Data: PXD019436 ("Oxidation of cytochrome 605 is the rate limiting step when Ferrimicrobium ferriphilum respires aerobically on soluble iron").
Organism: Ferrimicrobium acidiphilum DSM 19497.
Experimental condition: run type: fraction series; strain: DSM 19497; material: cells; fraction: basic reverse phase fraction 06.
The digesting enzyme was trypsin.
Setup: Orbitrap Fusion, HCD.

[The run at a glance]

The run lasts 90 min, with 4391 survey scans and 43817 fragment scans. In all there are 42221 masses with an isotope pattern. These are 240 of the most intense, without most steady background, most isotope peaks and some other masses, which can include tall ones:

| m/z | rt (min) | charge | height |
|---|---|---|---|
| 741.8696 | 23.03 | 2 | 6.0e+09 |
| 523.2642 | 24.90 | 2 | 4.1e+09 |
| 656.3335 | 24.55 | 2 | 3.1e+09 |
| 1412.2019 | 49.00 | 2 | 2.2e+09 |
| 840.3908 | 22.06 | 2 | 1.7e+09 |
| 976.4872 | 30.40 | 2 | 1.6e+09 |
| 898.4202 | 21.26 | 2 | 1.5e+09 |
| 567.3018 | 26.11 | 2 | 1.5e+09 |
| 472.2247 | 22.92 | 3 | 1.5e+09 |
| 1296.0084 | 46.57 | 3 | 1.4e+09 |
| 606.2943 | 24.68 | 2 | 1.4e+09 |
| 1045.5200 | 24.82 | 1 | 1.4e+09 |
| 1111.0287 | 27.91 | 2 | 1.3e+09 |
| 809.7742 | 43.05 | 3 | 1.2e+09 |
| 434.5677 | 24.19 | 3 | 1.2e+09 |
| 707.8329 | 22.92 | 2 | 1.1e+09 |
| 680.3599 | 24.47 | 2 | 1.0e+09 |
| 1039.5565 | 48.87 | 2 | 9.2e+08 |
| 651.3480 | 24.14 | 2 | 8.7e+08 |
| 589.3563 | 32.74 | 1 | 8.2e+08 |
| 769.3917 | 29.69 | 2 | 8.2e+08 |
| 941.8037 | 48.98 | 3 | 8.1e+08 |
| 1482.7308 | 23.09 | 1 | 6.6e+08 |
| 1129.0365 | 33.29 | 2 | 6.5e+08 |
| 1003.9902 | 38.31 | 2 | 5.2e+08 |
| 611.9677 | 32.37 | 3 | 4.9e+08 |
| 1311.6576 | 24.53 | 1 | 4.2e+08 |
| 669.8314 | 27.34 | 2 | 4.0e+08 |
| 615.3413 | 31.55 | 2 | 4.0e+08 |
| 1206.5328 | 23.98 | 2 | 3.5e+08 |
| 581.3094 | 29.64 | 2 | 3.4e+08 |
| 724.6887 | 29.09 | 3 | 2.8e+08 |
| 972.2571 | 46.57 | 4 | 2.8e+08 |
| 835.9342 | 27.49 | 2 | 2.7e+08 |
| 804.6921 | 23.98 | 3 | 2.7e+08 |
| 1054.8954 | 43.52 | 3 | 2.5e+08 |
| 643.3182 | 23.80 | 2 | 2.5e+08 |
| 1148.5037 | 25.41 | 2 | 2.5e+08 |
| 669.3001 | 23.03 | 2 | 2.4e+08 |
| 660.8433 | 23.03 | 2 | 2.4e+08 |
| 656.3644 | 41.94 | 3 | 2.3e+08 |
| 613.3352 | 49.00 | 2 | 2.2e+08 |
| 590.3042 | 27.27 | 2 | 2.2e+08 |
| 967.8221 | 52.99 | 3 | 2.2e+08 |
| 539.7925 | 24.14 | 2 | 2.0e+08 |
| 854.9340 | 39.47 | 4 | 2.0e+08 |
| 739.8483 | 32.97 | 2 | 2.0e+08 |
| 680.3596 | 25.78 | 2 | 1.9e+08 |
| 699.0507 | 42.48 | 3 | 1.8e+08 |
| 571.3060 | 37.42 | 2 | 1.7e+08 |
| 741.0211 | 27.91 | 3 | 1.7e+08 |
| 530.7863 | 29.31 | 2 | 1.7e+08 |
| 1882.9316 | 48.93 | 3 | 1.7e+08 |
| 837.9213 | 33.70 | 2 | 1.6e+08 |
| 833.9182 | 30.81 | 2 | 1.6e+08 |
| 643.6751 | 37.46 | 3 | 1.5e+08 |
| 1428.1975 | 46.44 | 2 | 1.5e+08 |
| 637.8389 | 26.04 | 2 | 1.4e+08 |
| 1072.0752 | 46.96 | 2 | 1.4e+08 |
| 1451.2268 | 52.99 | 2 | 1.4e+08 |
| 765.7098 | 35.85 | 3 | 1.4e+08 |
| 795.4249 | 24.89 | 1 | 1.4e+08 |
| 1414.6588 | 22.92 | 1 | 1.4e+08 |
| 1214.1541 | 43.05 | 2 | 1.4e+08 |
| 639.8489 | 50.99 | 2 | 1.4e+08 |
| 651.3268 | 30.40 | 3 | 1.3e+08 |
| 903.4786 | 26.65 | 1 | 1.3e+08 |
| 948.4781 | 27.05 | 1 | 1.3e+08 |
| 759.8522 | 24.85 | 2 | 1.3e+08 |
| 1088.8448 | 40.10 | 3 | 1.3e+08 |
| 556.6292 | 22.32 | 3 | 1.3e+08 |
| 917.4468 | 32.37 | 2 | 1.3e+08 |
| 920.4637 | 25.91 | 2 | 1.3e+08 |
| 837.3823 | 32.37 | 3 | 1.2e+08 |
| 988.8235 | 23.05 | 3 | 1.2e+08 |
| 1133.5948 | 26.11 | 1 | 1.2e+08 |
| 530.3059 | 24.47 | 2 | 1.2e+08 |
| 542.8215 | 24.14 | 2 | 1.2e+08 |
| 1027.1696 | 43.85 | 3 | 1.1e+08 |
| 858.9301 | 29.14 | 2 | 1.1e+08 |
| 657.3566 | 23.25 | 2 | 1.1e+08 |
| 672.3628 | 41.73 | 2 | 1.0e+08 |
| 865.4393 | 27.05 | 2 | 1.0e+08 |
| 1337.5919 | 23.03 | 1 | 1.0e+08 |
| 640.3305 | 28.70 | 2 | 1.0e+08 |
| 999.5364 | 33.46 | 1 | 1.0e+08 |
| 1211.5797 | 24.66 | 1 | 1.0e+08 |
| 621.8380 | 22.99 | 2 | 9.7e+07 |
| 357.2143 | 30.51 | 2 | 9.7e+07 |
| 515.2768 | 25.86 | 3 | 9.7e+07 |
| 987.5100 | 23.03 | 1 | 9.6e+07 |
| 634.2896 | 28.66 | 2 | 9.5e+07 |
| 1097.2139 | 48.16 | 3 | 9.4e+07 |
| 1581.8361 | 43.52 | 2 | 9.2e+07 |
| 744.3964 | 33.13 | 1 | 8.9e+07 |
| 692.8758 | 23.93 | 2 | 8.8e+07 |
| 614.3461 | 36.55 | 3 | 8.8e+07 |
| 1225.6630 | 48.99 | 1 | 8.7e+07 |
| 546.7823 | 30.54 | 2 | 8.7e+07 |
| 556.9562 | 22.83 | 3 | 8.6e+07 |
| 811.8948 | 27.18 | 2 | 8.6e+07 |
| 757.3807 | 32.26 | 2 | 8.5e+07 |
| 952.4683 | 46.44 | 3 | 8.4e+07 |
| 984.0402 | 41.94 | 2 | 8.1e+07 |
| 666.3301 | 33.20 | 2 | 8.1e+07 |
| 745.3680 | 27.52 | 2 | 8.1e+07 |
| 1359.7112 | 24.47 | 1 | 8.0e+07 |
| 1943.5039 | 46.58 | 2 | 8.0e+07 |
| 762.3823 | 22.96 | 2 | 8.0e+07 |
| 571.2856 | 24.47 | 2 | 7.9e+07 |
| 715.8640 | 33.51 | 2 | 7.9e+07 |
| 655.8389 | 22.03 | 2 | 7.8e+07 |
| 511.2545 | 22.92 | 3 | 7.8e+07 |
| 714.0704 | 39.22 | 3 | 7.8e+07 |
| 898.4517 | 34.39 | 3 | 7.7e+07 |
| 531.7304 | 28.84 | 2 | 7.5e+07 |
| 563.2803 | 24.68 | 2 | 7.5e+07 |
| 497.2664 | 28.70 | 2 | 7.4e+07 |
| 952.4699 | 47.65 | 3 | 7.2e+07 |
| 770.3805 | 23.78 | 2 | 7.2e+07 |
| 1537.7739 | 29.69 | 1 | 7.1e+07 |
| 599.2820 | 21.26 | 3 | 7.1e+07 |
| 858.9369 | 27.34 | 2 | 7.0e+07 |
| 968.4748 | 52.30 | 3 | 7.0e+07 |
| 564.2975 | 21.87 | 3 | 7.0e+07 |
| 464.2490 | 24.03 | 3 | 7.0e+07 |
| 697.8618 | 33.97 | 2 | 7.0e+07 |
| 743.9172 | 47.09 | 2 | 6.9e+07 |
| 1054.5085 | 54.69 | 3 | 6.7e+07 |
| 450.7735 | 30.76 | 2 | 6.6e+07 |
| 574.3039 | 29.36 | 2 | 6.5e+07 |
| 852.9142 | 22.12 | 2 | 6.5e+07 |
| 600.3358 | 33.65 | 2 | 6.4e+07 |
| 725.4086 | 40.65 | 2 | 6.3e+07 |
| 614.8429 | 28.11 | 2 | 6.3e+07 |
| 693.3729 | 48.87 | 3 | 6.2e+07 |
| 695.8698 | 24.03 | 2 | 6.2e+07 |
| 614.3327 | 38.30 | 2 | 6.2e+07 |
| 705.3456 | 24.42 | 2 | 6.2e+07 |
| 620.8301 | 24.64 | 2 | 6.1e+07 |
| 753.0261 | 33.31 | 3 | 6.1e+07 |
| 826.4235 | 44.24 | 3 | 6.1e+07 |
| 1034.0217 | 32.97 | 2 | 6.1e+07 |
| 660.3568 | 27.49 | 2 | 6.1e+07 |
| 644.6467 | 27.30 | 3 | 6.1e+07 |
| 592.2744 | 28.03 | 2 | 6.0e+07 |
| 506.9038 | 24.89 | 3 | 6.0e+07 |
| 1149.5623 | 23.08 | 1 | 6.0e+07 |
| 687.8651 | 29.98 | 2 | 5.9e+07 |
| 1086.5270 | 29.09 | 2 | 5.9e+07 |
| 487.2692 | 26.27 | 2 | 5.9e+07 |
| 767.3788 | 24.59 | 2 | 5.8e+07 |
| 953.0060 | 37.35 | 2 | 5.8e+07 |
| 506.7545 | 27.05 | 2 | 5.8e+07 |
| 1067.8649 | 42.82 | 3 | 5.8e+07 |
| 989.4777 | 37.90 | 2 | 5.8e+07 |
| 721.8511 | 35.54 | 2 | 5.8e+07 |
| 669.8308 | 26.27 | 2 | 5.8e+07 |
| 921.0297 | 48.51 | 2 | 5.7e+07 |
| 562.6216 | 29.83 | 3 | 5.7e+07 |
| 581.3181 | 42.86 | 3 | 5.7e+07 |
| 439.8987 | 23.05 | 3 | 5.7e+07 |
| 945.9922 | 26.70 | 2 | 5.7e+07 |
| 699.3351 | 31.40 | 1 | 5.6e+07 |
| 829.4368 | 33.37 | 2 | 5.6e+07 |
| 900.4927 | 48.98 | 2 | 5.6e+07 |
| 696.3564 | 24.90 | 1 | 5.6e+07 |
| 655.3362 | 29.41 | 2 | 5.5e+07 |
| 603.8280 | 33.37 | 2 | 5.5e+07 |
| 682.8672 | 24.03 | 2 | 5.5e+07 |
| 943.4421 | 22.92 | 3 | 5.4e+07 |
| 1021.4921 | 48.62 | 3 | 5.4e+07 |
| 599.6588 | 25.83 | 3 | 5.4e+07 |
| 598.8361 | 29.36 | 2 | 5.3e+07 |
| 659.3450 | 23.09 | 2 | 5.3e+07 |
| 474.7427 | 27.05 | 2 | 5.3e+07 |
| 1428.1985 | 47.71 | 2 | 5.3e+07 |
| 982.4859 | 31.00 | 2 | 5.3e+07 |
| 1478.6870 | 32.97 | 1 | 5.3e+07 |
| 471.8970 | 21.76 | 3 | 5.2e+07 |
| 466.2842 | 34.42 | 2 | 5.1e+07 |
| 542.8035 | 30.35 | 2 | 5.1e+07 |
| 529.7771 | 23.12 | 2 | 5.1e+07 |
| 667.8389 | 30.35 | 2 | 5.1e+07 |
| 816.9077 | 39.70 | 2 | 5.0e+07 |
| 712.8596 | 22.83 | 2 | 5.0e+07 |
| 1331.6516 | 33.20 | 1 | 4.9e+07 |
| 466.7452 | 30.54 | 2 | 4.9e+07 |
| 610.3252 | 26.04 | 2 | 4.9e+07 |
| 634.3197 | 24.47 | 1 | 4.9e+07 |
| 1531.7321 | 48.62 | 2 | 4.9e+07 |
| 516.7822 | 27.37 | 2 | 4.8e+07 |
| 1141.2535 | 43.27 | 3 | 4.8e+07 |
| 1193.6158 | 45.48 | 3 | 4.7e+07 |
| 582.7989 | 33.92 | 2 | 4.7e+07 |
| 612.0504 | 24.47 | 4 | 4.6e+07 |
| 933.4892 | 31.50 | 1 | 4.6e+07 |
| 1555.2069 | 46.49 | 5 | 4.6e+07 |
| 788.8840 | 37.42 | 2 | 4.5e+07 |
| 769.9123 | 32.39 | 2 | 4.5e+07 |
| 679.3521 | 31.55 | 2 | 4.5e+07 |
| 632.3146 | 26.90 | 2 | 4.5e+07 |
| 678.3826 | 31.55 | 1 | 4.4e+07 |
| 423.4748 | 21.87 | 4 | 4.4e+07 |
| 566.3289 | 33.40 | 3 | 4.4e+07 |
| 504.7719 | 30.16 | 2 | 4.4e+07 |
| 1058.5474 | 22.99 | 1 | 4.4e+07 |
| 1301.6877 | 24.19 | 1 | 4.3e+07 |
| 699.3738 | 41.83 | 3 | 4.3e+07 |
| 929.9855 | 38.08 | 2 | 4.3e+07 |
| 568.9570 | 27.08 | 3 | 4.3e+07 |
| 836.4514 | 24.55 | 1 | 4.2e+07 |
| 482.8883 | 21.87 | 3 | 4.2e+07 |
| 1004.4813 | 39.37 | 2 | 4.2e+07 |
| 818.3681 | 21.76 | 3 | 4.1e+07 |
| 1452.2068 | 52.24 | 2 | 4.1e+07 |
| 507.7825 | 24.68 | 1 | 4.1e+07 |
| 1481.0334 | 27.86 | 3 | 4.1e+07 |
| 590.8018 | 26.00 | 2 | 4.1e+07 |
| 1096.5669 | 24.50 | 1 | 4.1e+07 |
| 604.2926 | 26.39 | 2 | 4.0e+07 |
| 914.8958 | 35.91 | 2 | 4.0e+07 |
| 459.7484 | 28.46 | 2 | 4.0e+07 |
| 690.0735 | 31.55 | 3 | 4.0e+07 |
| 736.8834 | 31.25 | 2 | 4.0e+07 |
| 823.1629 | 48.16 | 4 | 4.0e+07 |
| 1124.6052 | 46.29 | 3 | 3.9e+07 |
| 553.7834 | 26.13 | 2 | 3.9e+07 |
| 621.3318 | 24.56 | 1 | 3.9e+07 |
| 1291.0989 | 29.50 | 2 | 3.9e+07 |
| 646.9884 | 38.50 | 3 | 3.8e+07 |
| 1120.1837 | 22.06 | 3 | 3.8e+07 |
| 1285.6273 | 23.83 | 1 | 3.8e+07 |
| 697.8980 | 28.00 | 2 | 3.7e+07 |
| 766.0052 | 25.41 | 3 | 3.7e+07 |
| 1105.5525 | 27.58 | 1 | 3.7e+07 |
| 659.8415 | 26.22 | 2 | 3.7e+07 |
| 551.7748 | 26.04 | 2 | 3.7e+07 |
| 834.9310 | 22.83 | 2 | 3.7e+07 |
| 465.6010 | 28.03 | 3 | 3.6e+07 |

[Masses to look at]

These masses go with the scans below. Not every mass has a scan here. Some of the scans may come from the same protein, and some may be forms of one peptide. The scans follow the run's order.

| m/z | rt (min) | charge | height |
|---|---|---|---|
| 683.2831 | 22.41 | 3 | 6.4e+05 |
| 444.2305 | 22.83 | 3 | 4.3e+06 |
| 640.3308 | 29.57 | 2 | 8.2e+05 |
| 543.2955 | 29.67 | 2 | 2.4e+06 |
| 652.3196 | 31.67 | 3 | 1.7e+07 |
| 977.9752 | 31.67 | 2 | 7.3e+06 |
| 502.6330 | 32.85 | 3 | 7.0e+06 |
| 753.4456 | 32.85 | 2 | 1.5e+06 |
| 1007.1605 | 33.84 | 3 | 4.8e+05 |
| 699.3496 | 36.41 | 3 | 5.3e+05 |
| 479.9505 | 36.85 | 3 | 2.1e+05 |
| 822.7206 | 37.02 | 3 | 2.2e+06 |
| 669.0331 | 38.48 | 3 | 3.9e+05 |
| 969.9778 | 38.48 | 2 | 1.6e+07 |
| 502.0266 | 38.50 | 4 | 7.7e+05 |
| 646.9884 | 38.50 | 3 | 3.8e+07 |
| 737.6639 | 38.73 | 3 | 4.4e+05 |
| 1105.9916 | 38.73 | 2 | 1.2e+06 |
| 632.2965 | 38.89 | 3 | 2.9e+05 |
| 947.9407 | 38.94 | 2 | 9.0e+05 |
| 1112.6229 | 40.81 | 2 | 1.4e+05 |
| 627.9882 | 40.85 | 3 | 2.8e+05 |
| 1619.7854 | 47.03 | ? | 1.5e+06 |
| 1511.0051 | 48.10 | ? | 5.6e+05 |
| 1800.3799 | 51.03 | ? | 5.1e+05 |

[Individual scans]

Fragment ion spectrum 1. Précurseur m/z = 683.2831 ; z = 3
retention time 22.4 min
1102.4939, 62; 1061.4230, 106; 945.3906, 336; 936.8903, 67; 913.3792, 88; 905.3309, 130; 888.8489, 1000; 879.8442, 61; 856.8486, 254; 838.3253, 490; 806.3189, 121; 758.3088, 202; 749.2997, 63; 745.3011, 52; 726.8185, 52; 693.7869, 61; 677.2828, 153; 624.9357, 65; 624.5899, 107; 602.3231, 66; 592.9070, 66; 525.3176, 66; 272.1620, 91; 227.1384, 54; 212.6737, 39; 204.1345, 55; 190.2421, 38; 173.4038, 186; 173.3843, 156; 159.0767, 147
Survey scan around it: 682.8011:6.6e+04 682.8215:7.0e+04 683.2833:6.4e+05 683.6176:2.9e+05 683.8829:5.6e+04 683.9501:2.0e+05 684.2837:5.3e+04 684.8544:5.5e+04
Identified fragments:
y2 204.1345
y6 745.3011
y7 905.3309
y9 1061.4230
y12^2 693.7869
y13^2 758.3088
y14^2 838.3253
y15^2 888.8489
y16^2 945.3906
b2 159.0767
b3 272.1620
y13-H2O^2 749.2997
y15-CH4SO^2 856.8486
y15-H2O^2 879.8442
p-H2O^3 677.2828
Candidate: SALTC[+57.0215]ETSHGVC[+57.0215]AM[+15.9949]C[+57.0215]YGK
Posterior probability: 99%
Alternative assignments: none
Source protein: DNA-directed RNA polymerase subunit beta' (rpoC, A0A0D8FX28)

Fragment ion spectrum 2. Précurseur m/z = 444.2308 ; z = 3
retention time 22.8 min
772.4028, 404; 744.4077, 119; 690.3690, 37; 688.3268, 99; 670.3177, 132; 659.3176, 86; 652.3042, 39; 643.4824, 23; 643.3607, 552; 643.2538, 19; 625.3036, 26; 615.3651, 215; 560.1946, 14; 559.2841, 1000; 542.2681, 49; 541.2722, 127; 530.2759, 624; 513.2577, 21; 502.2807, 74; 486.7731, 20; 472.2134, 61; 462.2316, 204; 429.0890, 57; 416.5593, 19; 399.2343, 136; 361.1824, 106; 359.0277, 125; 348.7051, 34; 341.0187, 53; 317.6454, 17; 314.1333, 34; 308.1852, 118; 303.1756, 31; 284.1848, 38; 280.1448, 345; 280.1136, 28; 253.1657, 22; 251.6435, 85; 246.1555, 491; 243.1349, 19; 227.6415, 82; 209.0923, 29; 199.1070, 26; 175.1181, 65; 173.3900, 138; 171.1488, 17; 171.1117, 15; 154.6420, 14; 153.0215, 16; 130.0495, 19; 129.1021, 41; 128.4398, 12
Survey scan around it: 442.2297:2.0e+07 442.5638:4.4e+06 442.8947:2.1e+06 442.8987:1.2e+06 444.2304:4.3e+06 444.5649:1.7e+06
Identified fragments:
y1 175.1181
y2 246.1555
y3 361.1824
y4 462.2316
y5 559.2841
y5^2 280.1448
y6 688.3268
b3 399.2343
b4 530.2759
b5 643.3607
b6 772.4028
y5-H2O 541.2722
y6-H2O 670.3177
b2-NH3 253.1657
a4 502.2807
a5 615.3651
a6 744.4077
internal PT-CO 171.1117
internal PT 199.1070
internal IE 243.1349
internal PTD 314.1333
Candidate: LREMIEPTDAR
Posterior probability: 99%
Alternative assignments: none
Source protein: DNA-directed RNA polymerase subunit beta' (rpoC, A0A0D8FX28)

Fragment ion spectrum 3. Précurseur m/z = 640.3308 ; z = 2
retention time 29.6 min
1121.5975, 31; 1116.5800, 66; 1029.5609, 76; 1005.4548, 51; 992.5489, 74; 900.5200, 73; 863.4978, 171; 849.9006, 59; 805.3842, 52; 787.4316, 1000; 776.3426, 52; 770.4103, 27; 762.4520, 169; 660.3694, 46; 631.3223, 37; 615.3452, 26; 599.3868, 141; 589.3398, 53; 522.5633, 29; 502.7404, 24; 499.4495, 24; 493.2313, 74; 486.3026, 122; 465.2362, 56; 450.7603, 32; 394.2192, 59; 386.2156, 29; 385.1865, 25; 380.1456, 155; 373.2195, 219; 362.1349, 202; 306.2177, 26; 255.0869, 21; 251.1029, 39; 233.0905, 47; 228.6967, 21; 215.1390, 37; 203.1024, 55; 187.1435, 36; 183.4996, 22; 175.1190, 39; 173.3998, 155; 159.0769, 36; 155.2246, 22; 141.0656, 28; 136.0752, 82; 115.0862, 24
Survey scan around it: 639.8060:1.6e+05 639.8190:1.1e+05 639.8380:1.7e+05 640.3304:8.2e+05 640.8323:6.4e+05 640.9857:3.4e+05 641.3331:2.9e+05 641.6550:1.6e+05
Identified fragments:
y1 175.1190
y3 373.2195
y4 486.3026
y5 599.3868
y6 762.4520
y7 863.4978
y8 992.5489
b2 159.0769
b2-H2O 141.0656
b7-H2O 776.3426
p-H2O^2 631.3223
imm(Y) 136.0752
Candidate: GTEETYLLPTR
Posterior probability: 99%
Alternative assignments: none
Source protein: DNA-directed RNA polymerase subunit beta' (rpoC, A0A0D8FX28)

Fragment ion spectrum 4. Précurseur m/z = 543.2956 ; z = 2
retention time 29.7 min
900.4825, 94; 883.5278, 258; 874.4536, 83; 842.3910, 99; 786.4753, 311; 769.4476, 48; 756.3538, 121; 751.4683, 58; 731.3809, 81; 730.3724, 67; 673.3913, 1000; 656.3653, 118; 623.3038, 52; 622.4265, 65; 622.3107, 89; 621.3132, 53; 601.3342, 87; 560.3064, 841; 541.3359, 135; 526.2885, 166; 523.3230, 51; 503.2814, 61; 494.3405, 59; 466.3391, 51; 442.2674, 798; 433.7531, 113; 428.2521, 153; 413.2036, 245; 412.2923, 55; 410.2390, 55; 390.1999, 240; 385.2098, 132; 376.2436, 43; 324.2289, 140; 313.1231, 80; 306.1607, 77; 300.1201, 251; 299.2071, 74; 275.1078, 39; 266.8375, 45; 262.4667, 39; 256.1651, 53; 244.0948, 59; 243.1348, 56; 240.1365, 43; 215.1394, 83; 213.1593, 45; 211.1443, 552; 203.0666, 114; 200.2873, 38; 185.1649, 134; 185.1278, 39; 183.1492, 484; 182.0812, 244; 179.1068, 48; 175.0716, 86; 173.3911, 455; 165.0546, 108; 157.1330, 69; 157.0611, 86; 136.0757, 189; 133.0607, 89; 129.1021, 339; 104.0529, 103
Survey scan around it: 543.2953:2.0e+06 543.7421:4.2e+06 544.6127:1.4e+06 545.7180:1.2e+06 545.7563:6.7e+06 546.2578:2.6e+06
Identified fragments:
y1 133.0607
y3 390.1999
y4 503.2814
y5 560.3064
y6 673.3913
y7 786.4753
y8 883.5278
y8^2 442.2674
b2 203.0666
b3 300.1201
b4 413.2036
b5 526.2885
y2-H2O 244.0948
y6-NH3 656.3653
y7-NH3 769.4476
y8-NH3^2 433.7531
a2 175.0716
a4 385.2098
internal PL-CO 183.1492
internal PL 211.1443
internal GLK 299.2071
internal PLL 324.2289
internal LGLK 412.2923
internal GLKE 428.2521
internal PLLGLK 622.4265
Candidate: SDPLLGLKEN
Posterior probability: 99%
Alternative assignments: none
Source protein: DNA-directed RNA polymerase subunit beta' (rpoC, A0A0D8FX28)

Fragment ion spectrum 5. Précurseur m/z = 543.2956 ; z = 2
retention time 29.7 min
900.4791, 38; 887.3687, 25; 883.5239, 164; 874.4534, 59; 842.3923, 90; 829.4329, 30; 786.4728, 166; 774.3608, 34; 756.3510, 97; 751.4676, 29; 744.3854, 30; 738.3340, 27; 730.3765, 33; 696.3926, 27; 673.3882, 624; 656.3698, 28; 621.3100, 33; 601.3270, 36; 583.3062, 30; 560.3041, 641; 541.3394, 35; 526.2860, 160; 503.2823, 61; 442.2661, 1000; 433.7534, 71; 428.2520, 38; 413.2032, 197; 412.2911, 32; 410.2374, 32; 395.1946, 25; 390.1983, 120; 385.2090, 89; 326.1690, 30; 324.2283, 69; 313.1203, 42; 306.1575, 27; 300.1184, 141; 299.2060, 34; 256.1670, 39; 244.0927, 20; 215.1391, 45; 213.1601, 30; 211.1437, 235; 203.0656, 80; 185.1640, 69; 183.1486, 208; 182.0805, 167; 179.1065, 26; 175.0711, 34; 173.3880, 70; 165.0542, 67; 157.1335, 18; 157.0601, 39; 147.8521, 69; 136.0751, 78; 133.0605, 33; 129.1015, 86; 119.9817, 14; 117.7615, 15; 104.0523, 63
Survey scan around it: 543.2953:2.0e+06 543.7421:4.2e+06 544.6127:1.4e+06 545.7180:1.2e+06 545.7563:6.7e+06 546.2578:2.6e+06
Same precursor as scan 4 and at about the same time. The peaks in common include scan 4's y1, y3, y4, y5, y6, y7, y8 and y8^2.
Identified fragments:
y1 133.0605
y3 390.1983
y4 503.2823
y5 560.3041
y6 673.3882
y7 786.4728
y8 883.5239
y8^2 442.2661
b2 203.0656
b3 300.1184
b4 413.2032
b5 526.2860
b6 583.3062
b7 696.3926
y2-H2O 244.0927
y8-NH3^2 433.7534
b4-H2O 395.1946
a2 175.0711
a4 385.2090
internal PL-CO 183.1486
internal PL 211.1437
internal GLK 299.2060
internal PLL 324.2283
internal DPL 326.1690
internal LGLK 412.2911
internal GLKE 428.2520
Candidate: SDPLLGLKEN
Posterior probability: 99%
Alternative assignments: none
Source protein: DNA-directed RNA polymerase subunit beta' (rpoC, A0A0D8FX28)

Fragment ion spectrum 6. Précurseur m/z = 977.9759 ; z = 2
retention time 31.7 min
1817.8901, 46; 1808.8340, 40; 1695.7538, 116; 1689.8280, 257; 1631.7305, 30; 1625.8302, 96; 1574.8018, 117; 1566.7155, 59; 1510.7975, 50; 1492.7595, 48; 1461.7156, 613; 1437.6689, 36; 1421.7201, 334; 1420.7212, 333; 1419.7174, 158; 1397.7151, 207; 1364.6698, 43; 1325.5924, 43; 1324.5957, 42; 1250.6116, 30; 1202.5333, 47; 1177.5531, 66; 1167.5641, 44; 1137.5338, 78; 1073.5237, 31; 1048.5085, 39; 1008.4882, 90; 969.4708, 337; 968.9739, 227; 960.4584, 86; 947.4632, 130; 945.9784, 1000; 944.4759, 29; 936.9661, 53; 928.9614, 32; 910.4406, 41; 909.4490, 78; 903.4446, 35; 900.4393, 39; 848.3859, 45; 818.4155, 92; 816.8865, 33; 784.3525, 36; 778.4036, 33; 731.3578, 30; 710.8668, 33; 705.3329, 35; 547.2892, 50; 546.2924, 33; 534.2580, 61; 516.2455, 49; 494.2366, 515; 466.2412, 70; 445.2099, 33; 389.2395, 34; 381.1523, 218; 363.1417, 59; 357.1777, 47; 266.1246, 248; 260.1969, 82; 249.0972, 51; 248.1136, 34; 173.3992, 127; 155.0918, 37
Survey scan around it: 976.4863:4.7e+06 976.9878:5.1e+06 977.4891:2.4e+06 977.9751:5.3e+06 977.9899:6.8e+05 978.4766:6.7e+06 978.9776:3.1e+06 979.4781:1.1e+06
Identified fragments:
y2 260.1969
y3 389.2395
y6 778.4036
y8 1008.4882
y9 1137.5338
y10 1250.6116
y11 1364.6698
y12 1461.7156
y12^2 731.3578
y13 1574.8018
y14 1689.8280
y15 1817.8901
y15^2 909.4490
b2 266.1246
b3 381.1523
b4 494.2366
b6 705.3329
b7 818.4155
b8 947.4632
b9 1048.5085
b10 1177.5531
b11 1324.5957
b12 1437.6689
b13 1566.7155
b14 1695.7538
b14^2 848.3859
b15 1808.8340
y12-CH4SO 1397.7151
y13-CH4SO 1510.7975
y14-CH4SO 1625.8302
y15-H2O^2 900.4393
b2-H2O 248.1136
b2-NH3 249.0972
b3-H2O 363.1417
b9-NH3^2 516.2455
a4 466.2412
p-CH4SO^2 945.9784
p-H2O^2 968.9739
p-NH3^2 969.4708
internal QDL 357.1777
b11 13C 1325.5924
Candidate: HQDLPNLETEM[+15.9949]LEEIK
Posterior probability: 99%
Alternative assignments: none
Source protein: DNA-directed RNA polymerase subunit beta' (rpoC, A0A0D8FX28)

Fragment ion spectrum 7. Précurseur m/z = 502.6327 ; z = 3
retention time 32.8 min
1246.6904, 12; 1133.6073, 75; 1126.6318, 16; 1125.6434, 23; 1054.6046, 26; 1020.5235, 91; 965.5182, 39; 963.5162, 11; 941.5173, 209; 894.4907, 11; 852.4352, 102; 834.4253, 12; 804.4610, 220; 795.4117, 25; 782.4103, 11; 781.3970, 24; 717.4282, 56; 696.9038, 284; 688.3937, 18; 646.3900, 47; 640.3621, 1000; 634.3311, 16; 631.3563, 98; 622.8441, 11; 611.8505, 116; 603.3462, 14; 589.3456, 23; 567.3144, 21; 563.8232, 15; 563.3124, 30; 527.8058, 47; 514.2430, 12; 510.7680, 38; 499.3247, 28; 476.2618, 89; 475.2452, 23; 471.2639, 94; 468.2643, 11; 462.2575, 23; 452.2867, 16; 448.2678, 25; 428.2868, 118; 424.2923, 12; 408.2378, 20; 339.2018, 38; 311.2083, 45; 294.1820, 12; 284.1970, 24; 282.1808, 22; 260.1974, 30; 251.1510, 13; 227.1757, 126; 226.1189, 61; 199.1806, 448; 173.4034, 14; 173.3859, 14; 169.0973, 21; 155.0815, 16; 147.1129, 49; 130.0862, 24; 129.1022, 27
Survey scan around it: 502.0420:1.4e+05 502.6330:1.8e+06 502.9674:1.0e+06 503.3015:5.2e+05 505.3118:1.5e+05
Identified fragments:
y1 147.1129
y2 260.1974
y4 428.2868
y5 499.3247
y6 646.3900
y7 717.4282
y8 804.4610
y9 941.5173
y9^2 471.2639
y10 1054.6046
y10^2 527.8058
y11 1125.6434
y12^2 611.8505
y12^3 408.2378
y13^2 640.3621
y14^2 696.9038
b2 227.1757
b3 284.1970
b5 452.2867
b13 1246.6904
y1-H2O 129.1022
y1-NH3 130.0862
y9-H2O^2 462.2575
y13-H2O^2 631.3563
y14-NH3^2 688.3937
a2 199.1806
a5 424.2923
internal GP 155.0815
internal PA 169.0973
internal GPA 226.1189
internal LH 251.1510
internal PAL 282.1808
internal LGPA 339.2018
Candidate: LLGPALHSAFAPAIK
Posterior probability: 99%
Alternative assignments: none
Source protein: TIGR04255 family protein (FEAC_19990, A0A0D8FTL0)

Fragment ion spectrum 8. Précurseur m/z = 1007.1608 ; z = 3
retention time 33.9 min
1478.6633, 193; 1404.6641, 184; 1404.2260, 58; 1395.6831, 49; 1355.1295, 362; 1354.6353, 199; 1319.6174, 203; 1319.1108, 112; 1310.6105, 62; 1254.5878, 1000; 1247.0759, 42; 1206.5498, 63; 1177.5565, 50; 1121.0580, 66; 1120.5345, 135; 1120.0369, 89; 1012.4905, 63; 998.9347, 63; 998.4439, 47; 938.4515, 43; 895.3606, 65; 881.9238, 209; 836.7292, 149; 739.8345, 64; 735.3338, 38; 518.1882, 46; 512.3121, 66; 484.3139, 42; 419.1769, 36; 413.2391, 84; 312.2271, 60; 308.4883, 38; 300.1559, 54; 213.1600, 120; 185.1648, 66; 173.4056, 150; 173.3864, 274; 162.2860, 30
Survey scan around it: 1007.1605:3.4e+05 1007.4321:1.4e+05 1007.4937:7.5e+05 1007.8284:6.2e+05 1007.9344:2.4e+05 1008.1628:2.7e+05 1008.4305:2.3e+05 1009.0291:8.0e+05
Identified fragments:
y15^2 881.9238
y16^2 938.4515
y19^2 1120.0369
y20^2 1177.5565
y22^2 1254.5878
y23^2 1319.1108
y24^2 1354.6353
b2 213.1600
b3 312.2271
b5 512.3121
y10-H2O 1206.5498
y23-NH3^2 1310.6105
a2 185.1648
a5 484.3139
internal VAE 300.1559
internal LVAE 413.2391
y19^2 13C 1120.5345
y23^2 13C 1319.6174
y24^2 13C 1355.1295
Candidate: VLVAEPGDSEFLPGERVESQ[+0.9840]QYAEVNR
Posterior probability: 30%
Alternative assignments: VLVAEPGDSEFLPGERVESQQ[+0.9840]YAEVNR (prob. 25%); VLVAEPGDSEFLPGERVESQQYAEVN[+0.9840]R (prob. 25%); none of these (prob. 20%)
Source protein: DNA-directed RNA polymerase subunit beta' (rpoC, A0A0D8FX28)

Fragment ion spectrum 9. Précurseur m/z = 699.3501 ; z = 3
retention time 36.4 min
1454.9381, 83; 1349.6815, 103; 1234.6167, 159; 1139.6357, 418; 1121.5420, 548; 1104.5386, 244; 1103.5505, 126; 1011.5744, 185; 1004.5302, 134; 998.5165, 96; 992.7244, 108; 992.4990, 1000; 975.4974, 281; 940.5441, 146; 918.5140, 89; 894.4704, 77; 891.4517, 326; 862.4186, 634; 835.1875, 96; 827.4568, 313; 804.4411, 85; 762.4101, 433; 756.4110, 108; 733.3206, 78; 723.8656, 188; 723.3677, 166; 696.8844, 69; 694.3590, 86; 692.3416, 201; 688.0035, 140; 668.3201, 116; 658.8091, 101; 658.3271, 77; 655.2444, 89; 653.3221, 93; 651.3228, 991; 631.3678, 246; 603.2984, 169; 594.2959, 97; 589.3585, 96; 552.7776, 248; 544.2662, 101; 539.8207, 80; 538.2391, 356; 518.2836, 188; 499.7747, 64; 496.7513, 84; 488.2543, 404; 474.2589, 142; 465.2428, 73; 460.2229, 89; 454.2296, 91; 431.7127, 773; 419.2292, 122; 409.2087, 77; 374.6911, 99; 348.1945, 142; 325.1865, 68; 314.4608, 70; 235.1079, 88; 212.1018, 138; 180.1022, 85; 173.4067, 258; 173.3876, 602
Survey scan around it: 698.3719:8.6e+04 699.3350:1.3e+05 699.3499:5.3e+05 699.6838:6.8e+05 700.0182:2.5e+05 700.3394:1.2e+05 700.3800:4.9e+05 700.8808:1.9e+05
Identified fragments:
y4 518.2836
y5 631.3678
y6 762.4101
y7 891.4517
y8 992.4990
y8^2 496.7513
y9 1121.5420
y10 1234.6167
y12^2 723.3677
b4 538.2391
b5 651.3228
b6^2 374.6911
b7 862.4186
b7^2 431.7127
b8 975.4974
b8^2 488.2543
b9 1104.5386
b9^2 552.7776
b10^2 603.2984
b9-NH3^2 544.2662
b10-H2O^2 594.2959
b11-H2O^2 658.8091
internal PN 212.1018
internal LPN 325.1865
internal PNLE 454.2296
y12^2 13C 723.8656
Candidate: RHQ[+0.9840]DLPNLETEMLEEIK
Posterior probability: 95%
Alternative assignments: none
Source protein: DNA-directed RNA polymerase subunit beta' (rpoC, A0A0D8FX28)

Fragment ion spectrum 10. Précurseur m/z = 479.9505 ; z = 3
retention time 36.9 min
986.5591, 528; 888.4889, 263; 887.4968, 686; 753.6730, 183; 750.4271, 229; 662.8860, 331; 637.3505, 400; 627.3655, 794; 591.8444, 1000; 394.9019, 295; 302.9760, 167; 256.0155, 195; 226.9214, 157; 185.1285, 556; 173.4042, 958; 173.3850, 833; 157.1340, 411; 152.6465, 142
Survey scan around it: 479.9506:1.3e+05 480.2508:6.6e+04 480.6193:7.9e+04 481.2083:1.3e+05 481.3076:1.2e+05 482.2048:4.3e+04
Identified fragments:
y4 637.3505
y5 750.4271
y6 887.4968
y7 986.5591
y9^2 591.8444
y9^3 394.9019
y10^2 627.3655
y11^2 662.8860
b2 185.1285
a2 157.1340
Candidate: LAAPVVHIWYLR
Posterior probability: 99%
Alternative assignments: none
Source protein: DNA-directed RNA polymerase subunit beta' (rpoC, A0A0D8FX28)

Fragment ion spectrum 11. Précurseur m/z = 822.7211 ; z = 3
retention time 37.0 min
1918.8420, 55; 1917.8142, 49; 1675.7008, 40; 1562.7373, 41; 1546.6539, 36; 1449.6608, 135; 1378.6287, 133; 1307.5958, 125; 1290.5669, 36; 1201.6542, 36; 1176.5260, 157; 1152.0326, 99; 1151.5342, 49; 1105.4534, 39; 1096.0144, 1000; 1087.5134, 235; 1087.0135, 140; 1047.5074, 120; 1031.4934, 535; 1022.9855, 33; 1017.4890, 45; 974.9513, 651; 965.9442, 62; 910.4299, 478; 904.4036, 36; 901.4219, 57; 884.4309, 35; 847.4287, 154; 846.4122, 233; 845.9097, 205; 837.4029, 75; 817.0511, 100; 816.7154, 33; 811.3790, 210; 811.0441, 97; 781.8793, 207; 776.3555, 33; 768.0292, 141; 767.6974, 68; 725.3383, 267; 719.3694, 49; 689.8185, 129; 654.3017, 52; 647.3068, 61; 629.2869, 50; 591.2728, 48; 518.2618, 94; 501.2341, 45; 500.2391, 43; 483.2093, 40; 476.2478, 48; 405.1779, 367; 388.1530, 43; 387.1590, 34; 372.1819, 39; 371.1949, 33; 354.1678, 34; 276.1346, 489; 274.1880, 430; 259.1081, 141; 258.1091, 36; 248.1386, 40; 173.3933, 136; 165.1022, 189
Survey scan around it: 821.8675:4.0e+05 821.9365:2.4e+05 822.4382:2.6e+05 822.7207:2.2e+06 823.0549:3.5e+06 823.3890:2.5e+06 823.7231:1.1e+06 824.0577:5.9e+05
Identified fragments:
y2 274.1880
y4 476.2478
y5 591.2728
y6 719.3694
y8 847.4287
y10 1047.5074
y12 1307.5958
y12^2 654.3017
y13 1378.6287
y13^2 689.8185
y14 1449.6608
y14^2 725.3383
y15 1562.7373
y15^2 781.8793
y16^2 845.9097
y17^2 910.4299
y18^2 974.9513
y19^2 1031.4934
y20^2 1096.0144
b2 276.1346
b3 405.1779
b4 518.2618
b5 647.3068
b7 904.4036
b8 1017.4890
y12-NH3 1290.5669
y16-NH3^2 837.4029
y17-H2O^2 901.4219
y18-H2O^2 965.9442
y19-NH3^2 1022.9855
y20-H2O^2 1087.0135
y21-NH3^2 1151.5342
b2-NH3 259.1081
b3-NH3 388.1530
b4-NH3 501.2341
a2 248.1386
p-H2O^3 816.7154
p-NH3^3 817.0511
internal QE 258.1091
internal QEL 371.1949
internal QELE 500.2391
y16^2 13C 846.4122
y20-H2O^2 13C 1087.5134
y21-NH3^2 13C 1152.0326
Candidate: FQELEEQLAAMEAEGAKDSDVR
Posterior probability: 99%
Alternative assignments: none
Source protein: DNA-directed RNA polymerase subunit beta' (rpoC, A0A0D8FX28)

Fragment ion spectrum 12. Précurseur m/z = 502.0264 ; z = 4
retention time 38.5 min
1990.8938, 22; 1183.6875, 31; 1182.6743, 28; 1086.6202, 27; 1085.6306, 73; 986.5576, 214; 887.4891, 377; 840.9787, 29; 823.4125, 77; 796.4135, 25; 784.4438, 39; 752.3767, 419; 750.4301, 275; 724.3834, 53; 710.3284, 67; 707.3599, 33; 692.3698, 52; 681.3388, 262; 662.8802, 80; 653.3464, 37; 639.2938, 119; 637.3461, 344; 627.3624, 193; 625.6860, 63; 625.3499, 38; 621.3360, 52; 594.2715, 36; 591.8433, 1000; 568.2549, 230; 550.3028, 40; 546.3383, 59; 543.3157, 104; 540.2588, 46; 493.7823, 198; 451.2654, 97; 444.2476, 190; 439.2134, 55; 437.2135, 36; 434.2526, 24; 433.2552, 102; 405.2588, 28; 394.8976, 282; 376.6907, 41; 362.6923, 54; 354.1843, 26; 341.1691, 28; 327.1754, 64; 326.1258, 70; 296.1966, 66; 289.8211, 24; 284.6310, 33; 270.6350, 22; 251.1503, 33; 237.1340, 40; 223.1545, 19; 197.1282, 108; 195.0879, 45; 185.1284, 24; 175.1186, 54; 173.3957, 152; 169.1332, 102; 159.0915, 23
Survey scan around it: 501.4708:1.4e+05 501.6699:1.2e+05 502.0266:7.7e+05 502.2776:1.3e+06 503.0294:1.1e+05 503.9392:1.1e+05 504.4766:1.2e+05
Relative to scan 10, this peptide measures about 567.25 Da heavier. Shared peaks include scan 10's y4, y5, y6, y7, y9^2, y9^3, y10^2 and y11^2. Shifted by that mass: scan 10's b2 to 752.3767 (b7 here).
Identified fragments:
y1 175.1186
y3 451.2654
y4 637.3461
y5 750.4301
y6 887.4891
y6^2 444.2476
y7 986.5576
y7^2 493.7823
y8 1085.6306
y8^2 543.3157
y9 1182.6743
y9^2 591.8433
y9^3 394.8976
y10^2 627.3624
y11^2 662.8802
y16^3 625.3499
b3 326.1258
b4 439.2134
b5 568.2549
b5^2 284.6310
b6 681.3388
b6^2 341.1691
b7 752.3767
b7^2 376.6907
b8 823.4125
y3-H2O 433.2552
a5 540.2588
a6 653.3464
a7 724.3834
internal PV-CO 169.1332
internal LA 185.1284
internal GH 195.0879
internal PV 197.1282
internal HI-CO 223.1545
internal VH 237.1340
internal HI 251.1503
internal PVV 296.1966
internal GHIE 437.2135
internal PVVHI 546.3383
imm(W) 159.0915
y16^3 13C 625.6860
y9 13C 1183.6875
Candidate: MGHIELAAPVVHIWYLR
Posterior probability: 99%
Alternative assignments: none
Source protein: DNA-directed RNA polymerase subunit beta' (rpoC, A0A0D8FX28)

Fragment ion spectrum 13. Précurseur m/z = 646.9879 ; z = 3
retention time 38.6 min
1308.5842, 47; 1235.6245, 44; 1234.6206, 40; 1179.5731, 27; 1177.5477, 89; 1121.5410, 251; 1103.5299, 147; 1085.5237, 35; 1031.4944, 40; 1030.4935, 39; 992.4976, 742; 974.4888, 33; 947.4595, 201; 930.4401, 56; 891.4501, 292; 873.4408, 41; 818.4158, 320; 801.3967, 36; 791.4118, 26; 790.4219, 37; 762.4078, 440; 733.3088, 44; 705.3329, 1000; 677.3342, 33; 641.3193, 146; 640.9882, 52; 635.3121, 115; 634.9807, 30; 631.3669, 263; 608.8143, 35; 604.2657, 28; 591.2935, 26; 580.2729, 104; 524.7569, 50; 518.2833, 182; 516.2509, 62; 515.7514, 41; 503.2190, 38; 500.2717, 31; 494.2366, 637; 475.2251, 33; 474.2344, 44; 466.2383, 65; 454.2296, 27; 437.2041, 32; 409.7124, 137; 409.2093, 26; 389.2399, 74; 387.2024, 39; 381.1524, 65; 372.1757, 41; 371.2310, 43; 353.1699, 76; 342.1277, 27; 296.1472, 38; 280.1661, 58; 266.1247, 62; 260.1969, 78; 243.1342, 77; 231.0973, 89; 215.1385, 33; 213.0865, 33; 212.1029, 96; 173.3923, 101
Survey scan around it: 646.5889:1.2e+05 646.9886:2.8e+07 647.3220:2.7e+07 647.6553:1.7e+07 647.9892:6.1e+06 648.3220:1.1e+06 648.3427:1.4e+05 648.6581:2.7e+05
Relative to scan 6, the neutral mass is about 16.00 Da lighter. The peaks in common include that scan's b3, b4, b6, b7, b8, b10, y2 and y3. Shifted by that mass: that scan's b11 to 1308.5842, y6 to 762.4078, y8 to 992.4976, y9 to 1121.5410, y10 to 1234.6206.
Identified fragments:
y2 260.1969
y3 389.2399
y4 518.2833
y5 631.3669
y6 762.4078
y7 891.4501
y8 992.4976
y9 1121.5410
y10 1234.6206
b2 266.1247
b3 381.1524
b4 494.2366
b5 591.2935
b5^2 296.1472
b6 705.3329
b6^2 353.1699
b7 818.4158
b7^2 409.7124
b8 947.4595
b8^2 474.2344
b9^2 524.7569
b10 1177.5477
b11 1308.5842
y3-H2O 371.2310
y4-H2O 500.2717
y7-H2O 873.4408
y8-H2O 974.4888
y9-H2O 1103.5299
y10-H2O^2 608.8143
b7-NH3 801.3967
b8-NH3 930.4401
b9-H2O 1030.4935
b9-H2O^2 515.7514
b10-H2O^2 580.2729
a4 466.2383
a6 677.3342
a7 790.4219
p-H2O^3 640.9882
p-NH3^3 641.3193
internal PN 212.1029
internal ET-H2O 213.0865
internal LE-CO 215.1385
internal ET 231.0973
internal LE 243.1342
internal LEE 372.1757
internal QDLP 454.2296
internal TEML 475.2251
internal EMLE 503.2190
b9-H2O 13C 1031.4944
y10 13C 1235.6245
Candidate: HQDLPNLETEMLEEIK
Posterior probability: 99%
Alternative assignments: none
Source protein: DNA-directed RNA polymerase subunit beta' (rpoC, A0A0D8FX28)

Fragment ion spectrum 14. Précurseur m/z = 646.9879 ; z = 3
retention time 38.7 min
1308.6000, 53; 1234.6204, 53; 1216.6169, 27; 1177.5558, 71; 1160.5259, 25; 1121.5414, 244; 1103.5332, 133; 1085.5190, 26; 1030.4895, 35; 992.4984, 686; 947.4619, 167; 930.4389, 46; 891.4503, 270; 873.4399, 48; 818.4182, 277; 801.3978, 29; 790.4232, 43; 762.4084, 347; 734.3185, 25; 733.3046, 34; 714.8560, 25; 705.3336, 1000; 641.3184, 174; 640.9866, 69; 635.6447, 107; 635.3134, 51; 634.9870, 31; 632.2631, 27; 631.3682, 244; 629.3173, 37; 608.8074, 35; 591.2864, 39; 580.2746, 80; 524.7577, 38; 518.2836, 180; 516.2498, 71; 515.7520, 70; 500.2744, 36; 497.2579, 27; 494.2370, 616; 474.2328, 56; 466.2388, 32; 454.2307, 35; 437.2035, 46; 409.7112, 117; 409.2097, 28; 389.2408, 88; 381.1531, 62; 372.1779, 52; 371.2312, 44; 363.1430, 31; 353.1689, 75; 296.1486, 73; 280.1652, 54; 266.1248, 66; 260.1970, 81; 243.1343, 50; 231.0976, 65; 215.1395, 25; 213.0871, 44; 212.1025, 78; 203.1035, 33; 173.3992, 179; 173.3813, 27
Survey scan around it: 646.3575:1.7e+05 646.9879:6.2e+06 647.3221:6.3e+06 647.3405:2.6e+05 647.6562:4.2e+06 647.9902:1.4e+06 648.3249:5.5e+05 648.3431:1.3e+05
The same precursor as scan 13 and at about the same time. Recurring here: that scan's y3, y4, y5, y6, y7, y8, y9 and y10.
Identified fragments:
y2 260.1970
y3 389.2408
y4 518.2836
y5 631.3682
y6 762.4084
y7 891.4503
y8 992.4984
y9 1121.5414
y10 1234.6204
b2 266.1248
b3 381.1531
b4 494.2370
b5 591.2864
b5^2 296.1486
b6 705.3336
b6^2 353.1689
b7 818.4182
b7^2 409.7112
b8 947.4619
b8^2 474.2328
b9^2 524.7577
b10 1177.5558
b11 1308.6000
y3-H2O 371.2312
y4-H2O 500.2744
y7-H2O 873.4399
y9-H2O 1103.5332
y10-H2O 1216.6169
y10-H2O^2 608.8074
y12-NH3^2 714.8560
b3-H2O 363.1430
b7-NH3 801.3978
b8-NH3 930.4389
b9-H2O 1030.4895
b9-H2O^2 515.7520
b9-NH3^2 516.2498
b10-NH3 1160.5259
b10-H2O^2 580.2746
a4 466.2388
a7 790.4232
p-H2O^3 640.9866
p-NH3^3 641.3184
internal ET-CO 203.1035
internal PN 212.1025
internal ET-H2O 213.0871
internal LE-CO 215.1395
internal ET 231.0976
internal LE 243.1343
internal LEE 372.1779
internal QDLP 454.2307
Candidate: HQDLPNLETEMLEEIK
Posterior probability: 99%
Alternative assignments: none
Source protein: DNA-directed RNA polymerase subunit beta' (rpoC, A0A0D8FX28)

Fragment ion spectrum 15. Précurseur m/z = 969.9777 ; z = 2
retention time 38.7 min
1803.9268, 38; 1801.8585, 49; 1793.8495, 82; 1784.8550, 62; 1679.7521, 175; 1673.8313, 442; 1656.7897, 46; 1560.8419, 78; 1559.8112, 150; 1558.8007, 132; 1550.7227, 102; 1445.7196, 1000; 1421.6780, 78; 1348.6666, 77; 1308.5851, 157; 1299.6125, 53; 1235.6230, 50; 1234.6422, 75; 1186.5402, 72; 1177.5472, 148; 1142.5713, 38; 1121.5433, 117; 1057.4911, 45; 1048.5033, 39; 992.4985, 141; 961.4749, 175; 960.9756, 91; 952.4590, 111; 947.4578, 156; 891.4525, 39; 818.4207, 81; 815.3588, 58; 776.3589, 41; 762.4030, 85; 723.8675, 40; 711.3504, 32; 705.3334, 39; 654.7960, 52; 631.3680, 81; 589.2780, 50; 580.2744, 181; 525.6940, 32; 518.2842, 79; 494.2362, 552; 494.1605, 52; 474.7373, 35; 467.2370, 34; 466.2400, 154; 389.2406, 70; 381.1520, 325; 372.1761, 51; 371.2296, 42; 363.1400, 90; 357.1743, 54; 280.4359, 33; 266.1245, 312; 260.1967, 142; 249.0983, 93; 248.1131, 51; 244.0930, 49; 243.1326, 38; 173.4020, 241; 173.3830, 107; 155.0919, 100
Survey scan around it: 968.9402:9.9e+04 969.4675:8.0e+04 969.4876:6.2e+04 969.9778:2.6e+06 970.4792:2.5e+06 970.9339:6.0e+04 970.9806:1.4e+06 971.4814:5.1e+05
The same neutral mass as scan 13, at another charge and at about the same time. Recurring here: that scan's y3, y4, y5, y6, y7, y8, y9 and y10.
Identified fragments:
y2 260.1967
y3 389.2406
y4 518.2842
y5 631.3680
y6 762.4030
y7 891.4525
y8 992.4985
y9 1121.5433
y10 1234.6422
y11 1348.6666
y12 1445.7196
y13 1558.8007
y14 1673.8313
b2 266.1245
b3 381.1520
b4 494.2362
b6 705.3334
b7 818.4207
b8 947.4578
b9 1048.5033
b10 1177.5472
b10^2 589.2780
b11 1308.5851
b11^2 654.7960
b12 1421.6780
b12^2 711.3504
b13 1550.7227
b14 1679.7521
y3-H2O 371.2296
y14-NH3 1656.7897
y15-NH3 1784.8550
b2-H2O 248.1131
b2-NH3 249.0983
b3-H2O 363.1400
b10-H2O^2 580.2744
a4 466.2400
p-H2O^2 960.9756
p-NH3^2 961.4749
internal LE 243.1326
internal QD 244.0930
internal QDL 357.1743
internal LEE 372.1761
y13 13C 1559.8112
Candidate: HQDLPNLETEMLEEIK
Posterior probability: 99%
Alternative assignments: none
Source protein: DNA-directed RNA polymerase subunit beta' (rpoC, A0A0D8FX28)

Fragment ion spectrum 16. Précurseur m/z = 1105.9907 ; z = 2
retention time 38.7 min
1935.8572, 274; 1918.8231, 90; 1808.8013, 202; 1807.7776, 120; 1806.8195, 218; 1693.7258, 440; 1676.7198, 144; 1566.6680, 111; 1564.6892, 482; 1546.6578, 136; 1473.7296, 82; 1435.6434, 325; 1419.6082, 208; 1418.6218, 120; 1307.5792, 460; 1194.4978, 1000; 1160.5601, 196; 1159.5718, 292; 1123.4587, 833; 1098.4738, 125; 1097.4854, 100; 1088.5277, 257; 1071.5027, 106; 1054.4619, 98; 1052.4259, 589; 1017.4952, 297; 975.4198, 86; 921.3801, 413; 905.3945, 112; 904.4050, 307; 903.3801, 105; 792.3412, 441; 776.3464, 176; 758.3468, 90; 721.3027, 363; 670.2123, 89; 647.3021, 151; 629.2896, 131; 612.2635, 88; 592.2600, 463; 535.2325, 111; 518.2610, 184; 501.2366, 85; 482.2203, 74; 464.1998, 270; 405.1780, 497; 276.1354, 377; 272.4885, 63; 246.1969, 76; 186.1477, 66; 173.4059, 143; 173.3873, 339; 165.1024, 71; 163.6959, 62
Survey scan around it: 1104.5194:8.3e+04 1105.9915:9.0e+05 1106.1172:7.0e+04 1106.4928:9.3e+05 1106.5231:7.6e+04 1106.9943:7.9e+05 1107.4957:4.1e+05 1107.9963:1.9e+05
Relative to scan 11, the neutral mass is about 255.17 Da lighter. The peaks in common include scan 11's b2, b3, b4, b5, b7 and b8. Shifted by that mass: scan 11's y6 to 464.1998 (y4 here), y8 to 592.2600 (y6 here), y10 to 792.3412 (y8 here), y12 to 1052.4259 (y10 here), y13 to 1123.4587 (y11 here).
Identified fragments:
y4 464.1998
y5 535.2325
y6 592.2600
y7 721.3027
y8 792.3412
y9 921.3801
y10 1052.4259
y11 1123.4587
y12 1194.4978
y13 1307.5792
y14 1435.6434
y15 1564.6892
y16 1693.7258
y17 1806.8195
y18 1935.8572
b2 276.1354
b3 405.1780
b4 518.2610
b5 647.3021
b6 776.3464
b7 904.4050
b8 1017.4952
b9 1088.5277
b10 1159.5718
y9-H2O 903.3801
y14-NH3 1418.6218
y15-H2O 1546.6578
y18-NH3 1918.8231
b4-NH3 501.2366
b5-H2O 629.2896
b6-H2O 758.3468
b9-NH3 1071.5027
p-NH3^2 1097.4854
Candidate: FQELEEQLAAMEAEGAKDSD
Posterior probability: 99%
Alternative assignments: none
Source protein: DNA-directed RNA polymerase subunit beta' (rpoC, A0A0D8FX28)

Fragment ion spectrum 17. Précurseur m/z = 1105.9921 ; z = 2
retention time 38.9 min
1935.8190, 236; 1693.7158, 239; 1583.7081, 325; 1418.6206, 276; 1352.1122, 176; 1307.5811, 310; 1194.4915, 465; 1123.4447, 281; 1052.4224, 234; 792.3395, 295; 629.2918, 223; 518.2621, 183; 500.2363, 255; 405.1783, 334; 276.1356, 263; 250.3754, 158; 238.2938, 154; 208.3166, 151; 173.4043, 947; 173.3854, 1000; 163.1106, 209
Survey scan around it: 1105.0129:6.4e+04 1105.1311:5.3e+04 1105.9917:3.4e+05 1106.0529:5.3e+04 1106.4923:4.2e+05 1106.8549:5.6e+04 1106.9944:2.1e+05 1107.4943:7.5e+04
Same precursor as scan 16 and at about the same time. Shared peaks include that scan's b3, b4, y8, y10, y11, y12, y13 and y16.
Identified fragments:
y8 792.3395
y10 1052.4224
y11 1123.4447
y12 1194.4915
y13 1307.5811
y16 1693.7158
b2 276.1356
b3 405.1783
b4 518.2621
y14-NH3 1418.6206
b5-H2O 629.2918
internal QELE 500.2363
Candidate: FQELEEQLAAMEAEGAKDSD
Posterior probability: 90%
Alternative assignments: none
Source protein: DNA-directed RNA polymerase subunit beta' (rpoC, A0A0D8FX28)

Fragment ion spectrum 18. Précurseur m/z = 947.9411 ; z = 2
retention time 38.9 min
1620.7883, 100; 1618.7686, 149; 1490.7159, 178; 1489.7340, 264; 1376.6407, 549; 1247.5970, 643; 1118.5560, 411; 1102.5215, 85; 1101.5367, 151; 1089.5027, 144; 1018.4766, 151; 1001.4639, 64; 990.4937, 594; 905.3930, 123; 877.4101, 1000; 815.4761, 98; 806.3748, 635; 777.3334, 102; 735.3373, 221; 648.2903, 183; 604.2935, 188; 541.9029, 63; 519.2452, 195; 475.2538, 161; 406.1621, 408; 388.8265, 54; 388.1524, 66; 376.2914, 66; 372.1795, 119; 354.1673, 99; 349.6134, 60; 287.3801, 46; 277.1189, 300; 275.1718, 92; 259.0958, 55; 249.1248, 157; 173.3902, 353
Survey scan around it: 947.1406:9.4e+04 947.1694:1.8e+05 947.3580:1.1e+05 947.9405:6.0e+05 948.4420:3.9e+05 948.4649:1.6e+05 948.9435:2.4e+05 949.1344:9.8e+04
Identified fragments:
y3 275.1718
y5 475.2538
y6 604.2935
y7 735.3373
y8 806.3748
y9 877.4101
y10 990.4937
y11 1118.5560
y12 1247.5970
y13 1376.6407
y14 1489.7340
y15 1618.7686
b2 277.1189
b3 406.1621
b4 519.2452
b5 648.2903
b6 777.3334
b7 905.3930
b8 1018.4766
y11-NH3 1101.5367
b3-H2O 388.1524
a2 249.1248
internal Q[+0.9840]E 259.0958
internal Q[+0.9840]EL-H2O 354.1673
internal Q[+0.9840]EL 372.1795
Candidate: FQ[+0.9840]ELEEQLAAMEAEGAK
Posterior probability: 95%
Alternative assignments: none
Source protein: DNA-directed RNA polymerase subunit beta' (rpoC, A0A0D8FX28)

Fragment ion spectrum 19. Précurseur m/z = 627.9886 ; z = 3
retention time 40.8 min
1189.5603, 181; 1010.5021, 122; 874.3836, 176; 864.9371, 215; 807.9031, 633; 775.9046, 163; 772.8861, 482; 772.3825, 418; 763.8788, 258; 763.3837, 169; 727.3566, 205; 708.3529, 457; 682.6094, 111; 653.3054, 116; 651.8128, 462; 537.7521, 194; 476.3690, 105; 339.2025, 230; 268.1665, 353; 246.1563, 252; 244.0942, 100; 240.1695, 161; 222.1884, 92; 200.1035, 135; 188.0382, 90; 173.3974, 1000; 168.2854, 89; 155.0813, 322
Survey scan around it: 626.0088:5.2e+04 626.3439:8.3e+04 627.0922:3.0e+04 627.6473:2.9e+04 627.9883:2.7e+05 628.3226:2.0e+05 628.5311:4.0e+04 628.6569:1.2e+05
Identified fragments:
y2 246.1563
y6 727.3566
y7 874.3836
y9^2 537.7521
y11^2 651.8128
y12^2 708.3529
y13^2 772.3825
y14^2 807.9031
b2 155.0813
b3 268.1665
b4 339.2025
y9-CH4SO 1010.5021
y13-H2O^2 763.3837
y13-NH3^2 763.8788
y14-CH4SO^2 775.9046
a3 240.1695
internal AQ 200.1035
y13^2 13C 772.8861
Candidate: GPLAQILDSLM[+15.9949]TQHDAR
Posterior probability: 99%
Alternative assignments: none
Source protein: 2-phospho-L-lactate transferase (cofD, A0A0D8FXU7)

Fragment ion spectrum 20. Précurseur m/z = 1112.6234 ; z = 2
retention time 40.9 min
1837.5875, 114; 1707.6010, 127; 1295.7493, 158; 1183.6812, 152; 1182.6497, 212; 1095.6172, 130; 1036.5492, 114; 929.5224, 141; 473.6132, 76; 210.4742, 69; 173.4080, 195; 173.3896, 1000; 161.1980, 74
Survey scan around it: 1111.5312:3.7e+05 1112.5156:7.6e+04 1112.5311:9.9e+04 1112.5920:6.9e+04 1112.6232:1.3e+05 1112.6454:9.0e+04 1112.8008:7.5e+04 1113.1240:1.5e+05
Identified fragments:
y11 1095.6172
y12 1182.6497
y13 1295.7493
b9 929.5224
Candidate: VLMLSASNIISPATGRPITVPS
Posterior probability: 60%
Alternative assignments: none of these (prob. 40%)
Source protein: DNA-directed RNA polymerase subunit beta' (rpoC, A0A0D8FX28), if the peptide is right

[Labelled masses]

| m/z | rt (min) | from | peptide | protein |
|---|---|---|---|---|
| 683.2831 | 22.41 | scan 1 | SALTC[+57.0215]ETSHGVC[+57.0215]AM[+15.9949]C[+57.0215]YGK | rpoC |
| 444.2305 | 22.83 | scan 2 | LREMIEPTDAR | rpoC |
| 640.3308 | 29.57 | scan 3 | GTEETYLLPTR | rpoC |
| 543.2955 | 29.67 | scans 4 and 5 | SDPLLGLKEN | rpoC |
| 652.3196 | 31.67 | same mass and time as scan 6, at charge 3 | HQDLPNLETEM[+15.9949]LEEIK | rpoC |
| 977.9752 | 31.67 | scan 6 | HQDLPNLETEM[+15.9949]LEEIK | rpoC |
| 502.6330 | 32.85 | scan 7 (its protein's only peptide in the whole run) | LLGPALHSAFAPAIK | TIGR04255 family protein (A0A0D8FTL0) (rests on one peptide) |
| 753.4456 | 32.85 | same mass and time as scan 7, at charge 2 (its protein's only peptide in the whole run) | LLGPALHSAFAPAIK | TIGR04255 family protein (A0A0D8FTL0) (rests on one peptide) |
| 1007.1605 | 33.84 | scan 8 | VLVAEPGDSEFLPGERVESQ[+0.9840]QYAEVNR (site uncertain) | rpoC |
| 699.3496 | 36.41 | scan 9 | RHQ[+0.9840]DLPNLETEMLEEIK | rpoC |
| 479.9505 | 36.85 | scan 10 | LAAPVVHIWYLR | rpoC |
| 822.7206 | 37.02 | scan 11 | FQELEEQLAAMEAEGAKDSDVR | rpoC |
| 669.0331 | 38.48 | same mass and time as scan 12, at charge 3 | MGHIELAAPVVHIWYLR | rpoC |
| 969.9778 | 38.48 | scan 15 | HQDLPNLETEMLEEIK | rpoC |
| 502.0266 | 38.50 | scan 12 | MGHIELAAPVVHIWYLR | rpoC |
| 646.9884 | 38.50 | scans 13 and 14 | HQDLPNLETEMLEEIK | rpoC |
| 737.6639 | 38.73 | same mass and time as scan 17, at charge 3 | FQELEEQLAAMEAEGAKDSD | rpoC |
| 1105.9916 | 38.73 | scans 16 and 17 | FQELEEQLAAMEAEGAKDSD | rpoC |
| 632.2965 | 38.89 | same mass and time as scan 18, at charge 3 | FQ[+0.9840]ELEEQLAAMEAEGAK | rpoC |
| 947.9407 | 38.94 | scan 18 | FQ[+0.9840]ELEEQLAAMEAEGAK | rpoC |
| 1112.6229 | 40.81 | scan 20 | VLMLSASNIISPATGRPITVPS (uncertain) | rpoC, if the peptide is right |
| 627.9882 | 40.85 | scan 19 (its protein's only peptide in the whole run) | GPLAQILDSLM[+15.9949]TQHDAR | cofD (rests on one peptide) |
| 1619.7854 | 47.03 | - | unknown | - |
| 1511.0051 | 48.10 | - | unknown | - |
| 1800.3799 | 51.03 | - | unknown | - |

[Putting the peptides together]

- Scans 1, 2, 3, 4, 5, 6, 8, 9, 10, 11, 12, 13, 14, 15, 16, 17 and 18: 12 peptides of DNA-directed RNA polymerase subunit beta' (rpoC, A0A0D8FX28). These scans cover residues 92-108, 151-167, 181-202, 284-294, 957-974, 1065-1075, 1146-1172 and 1223-1232 of its 1281 residues. Scan 20 may belong here too.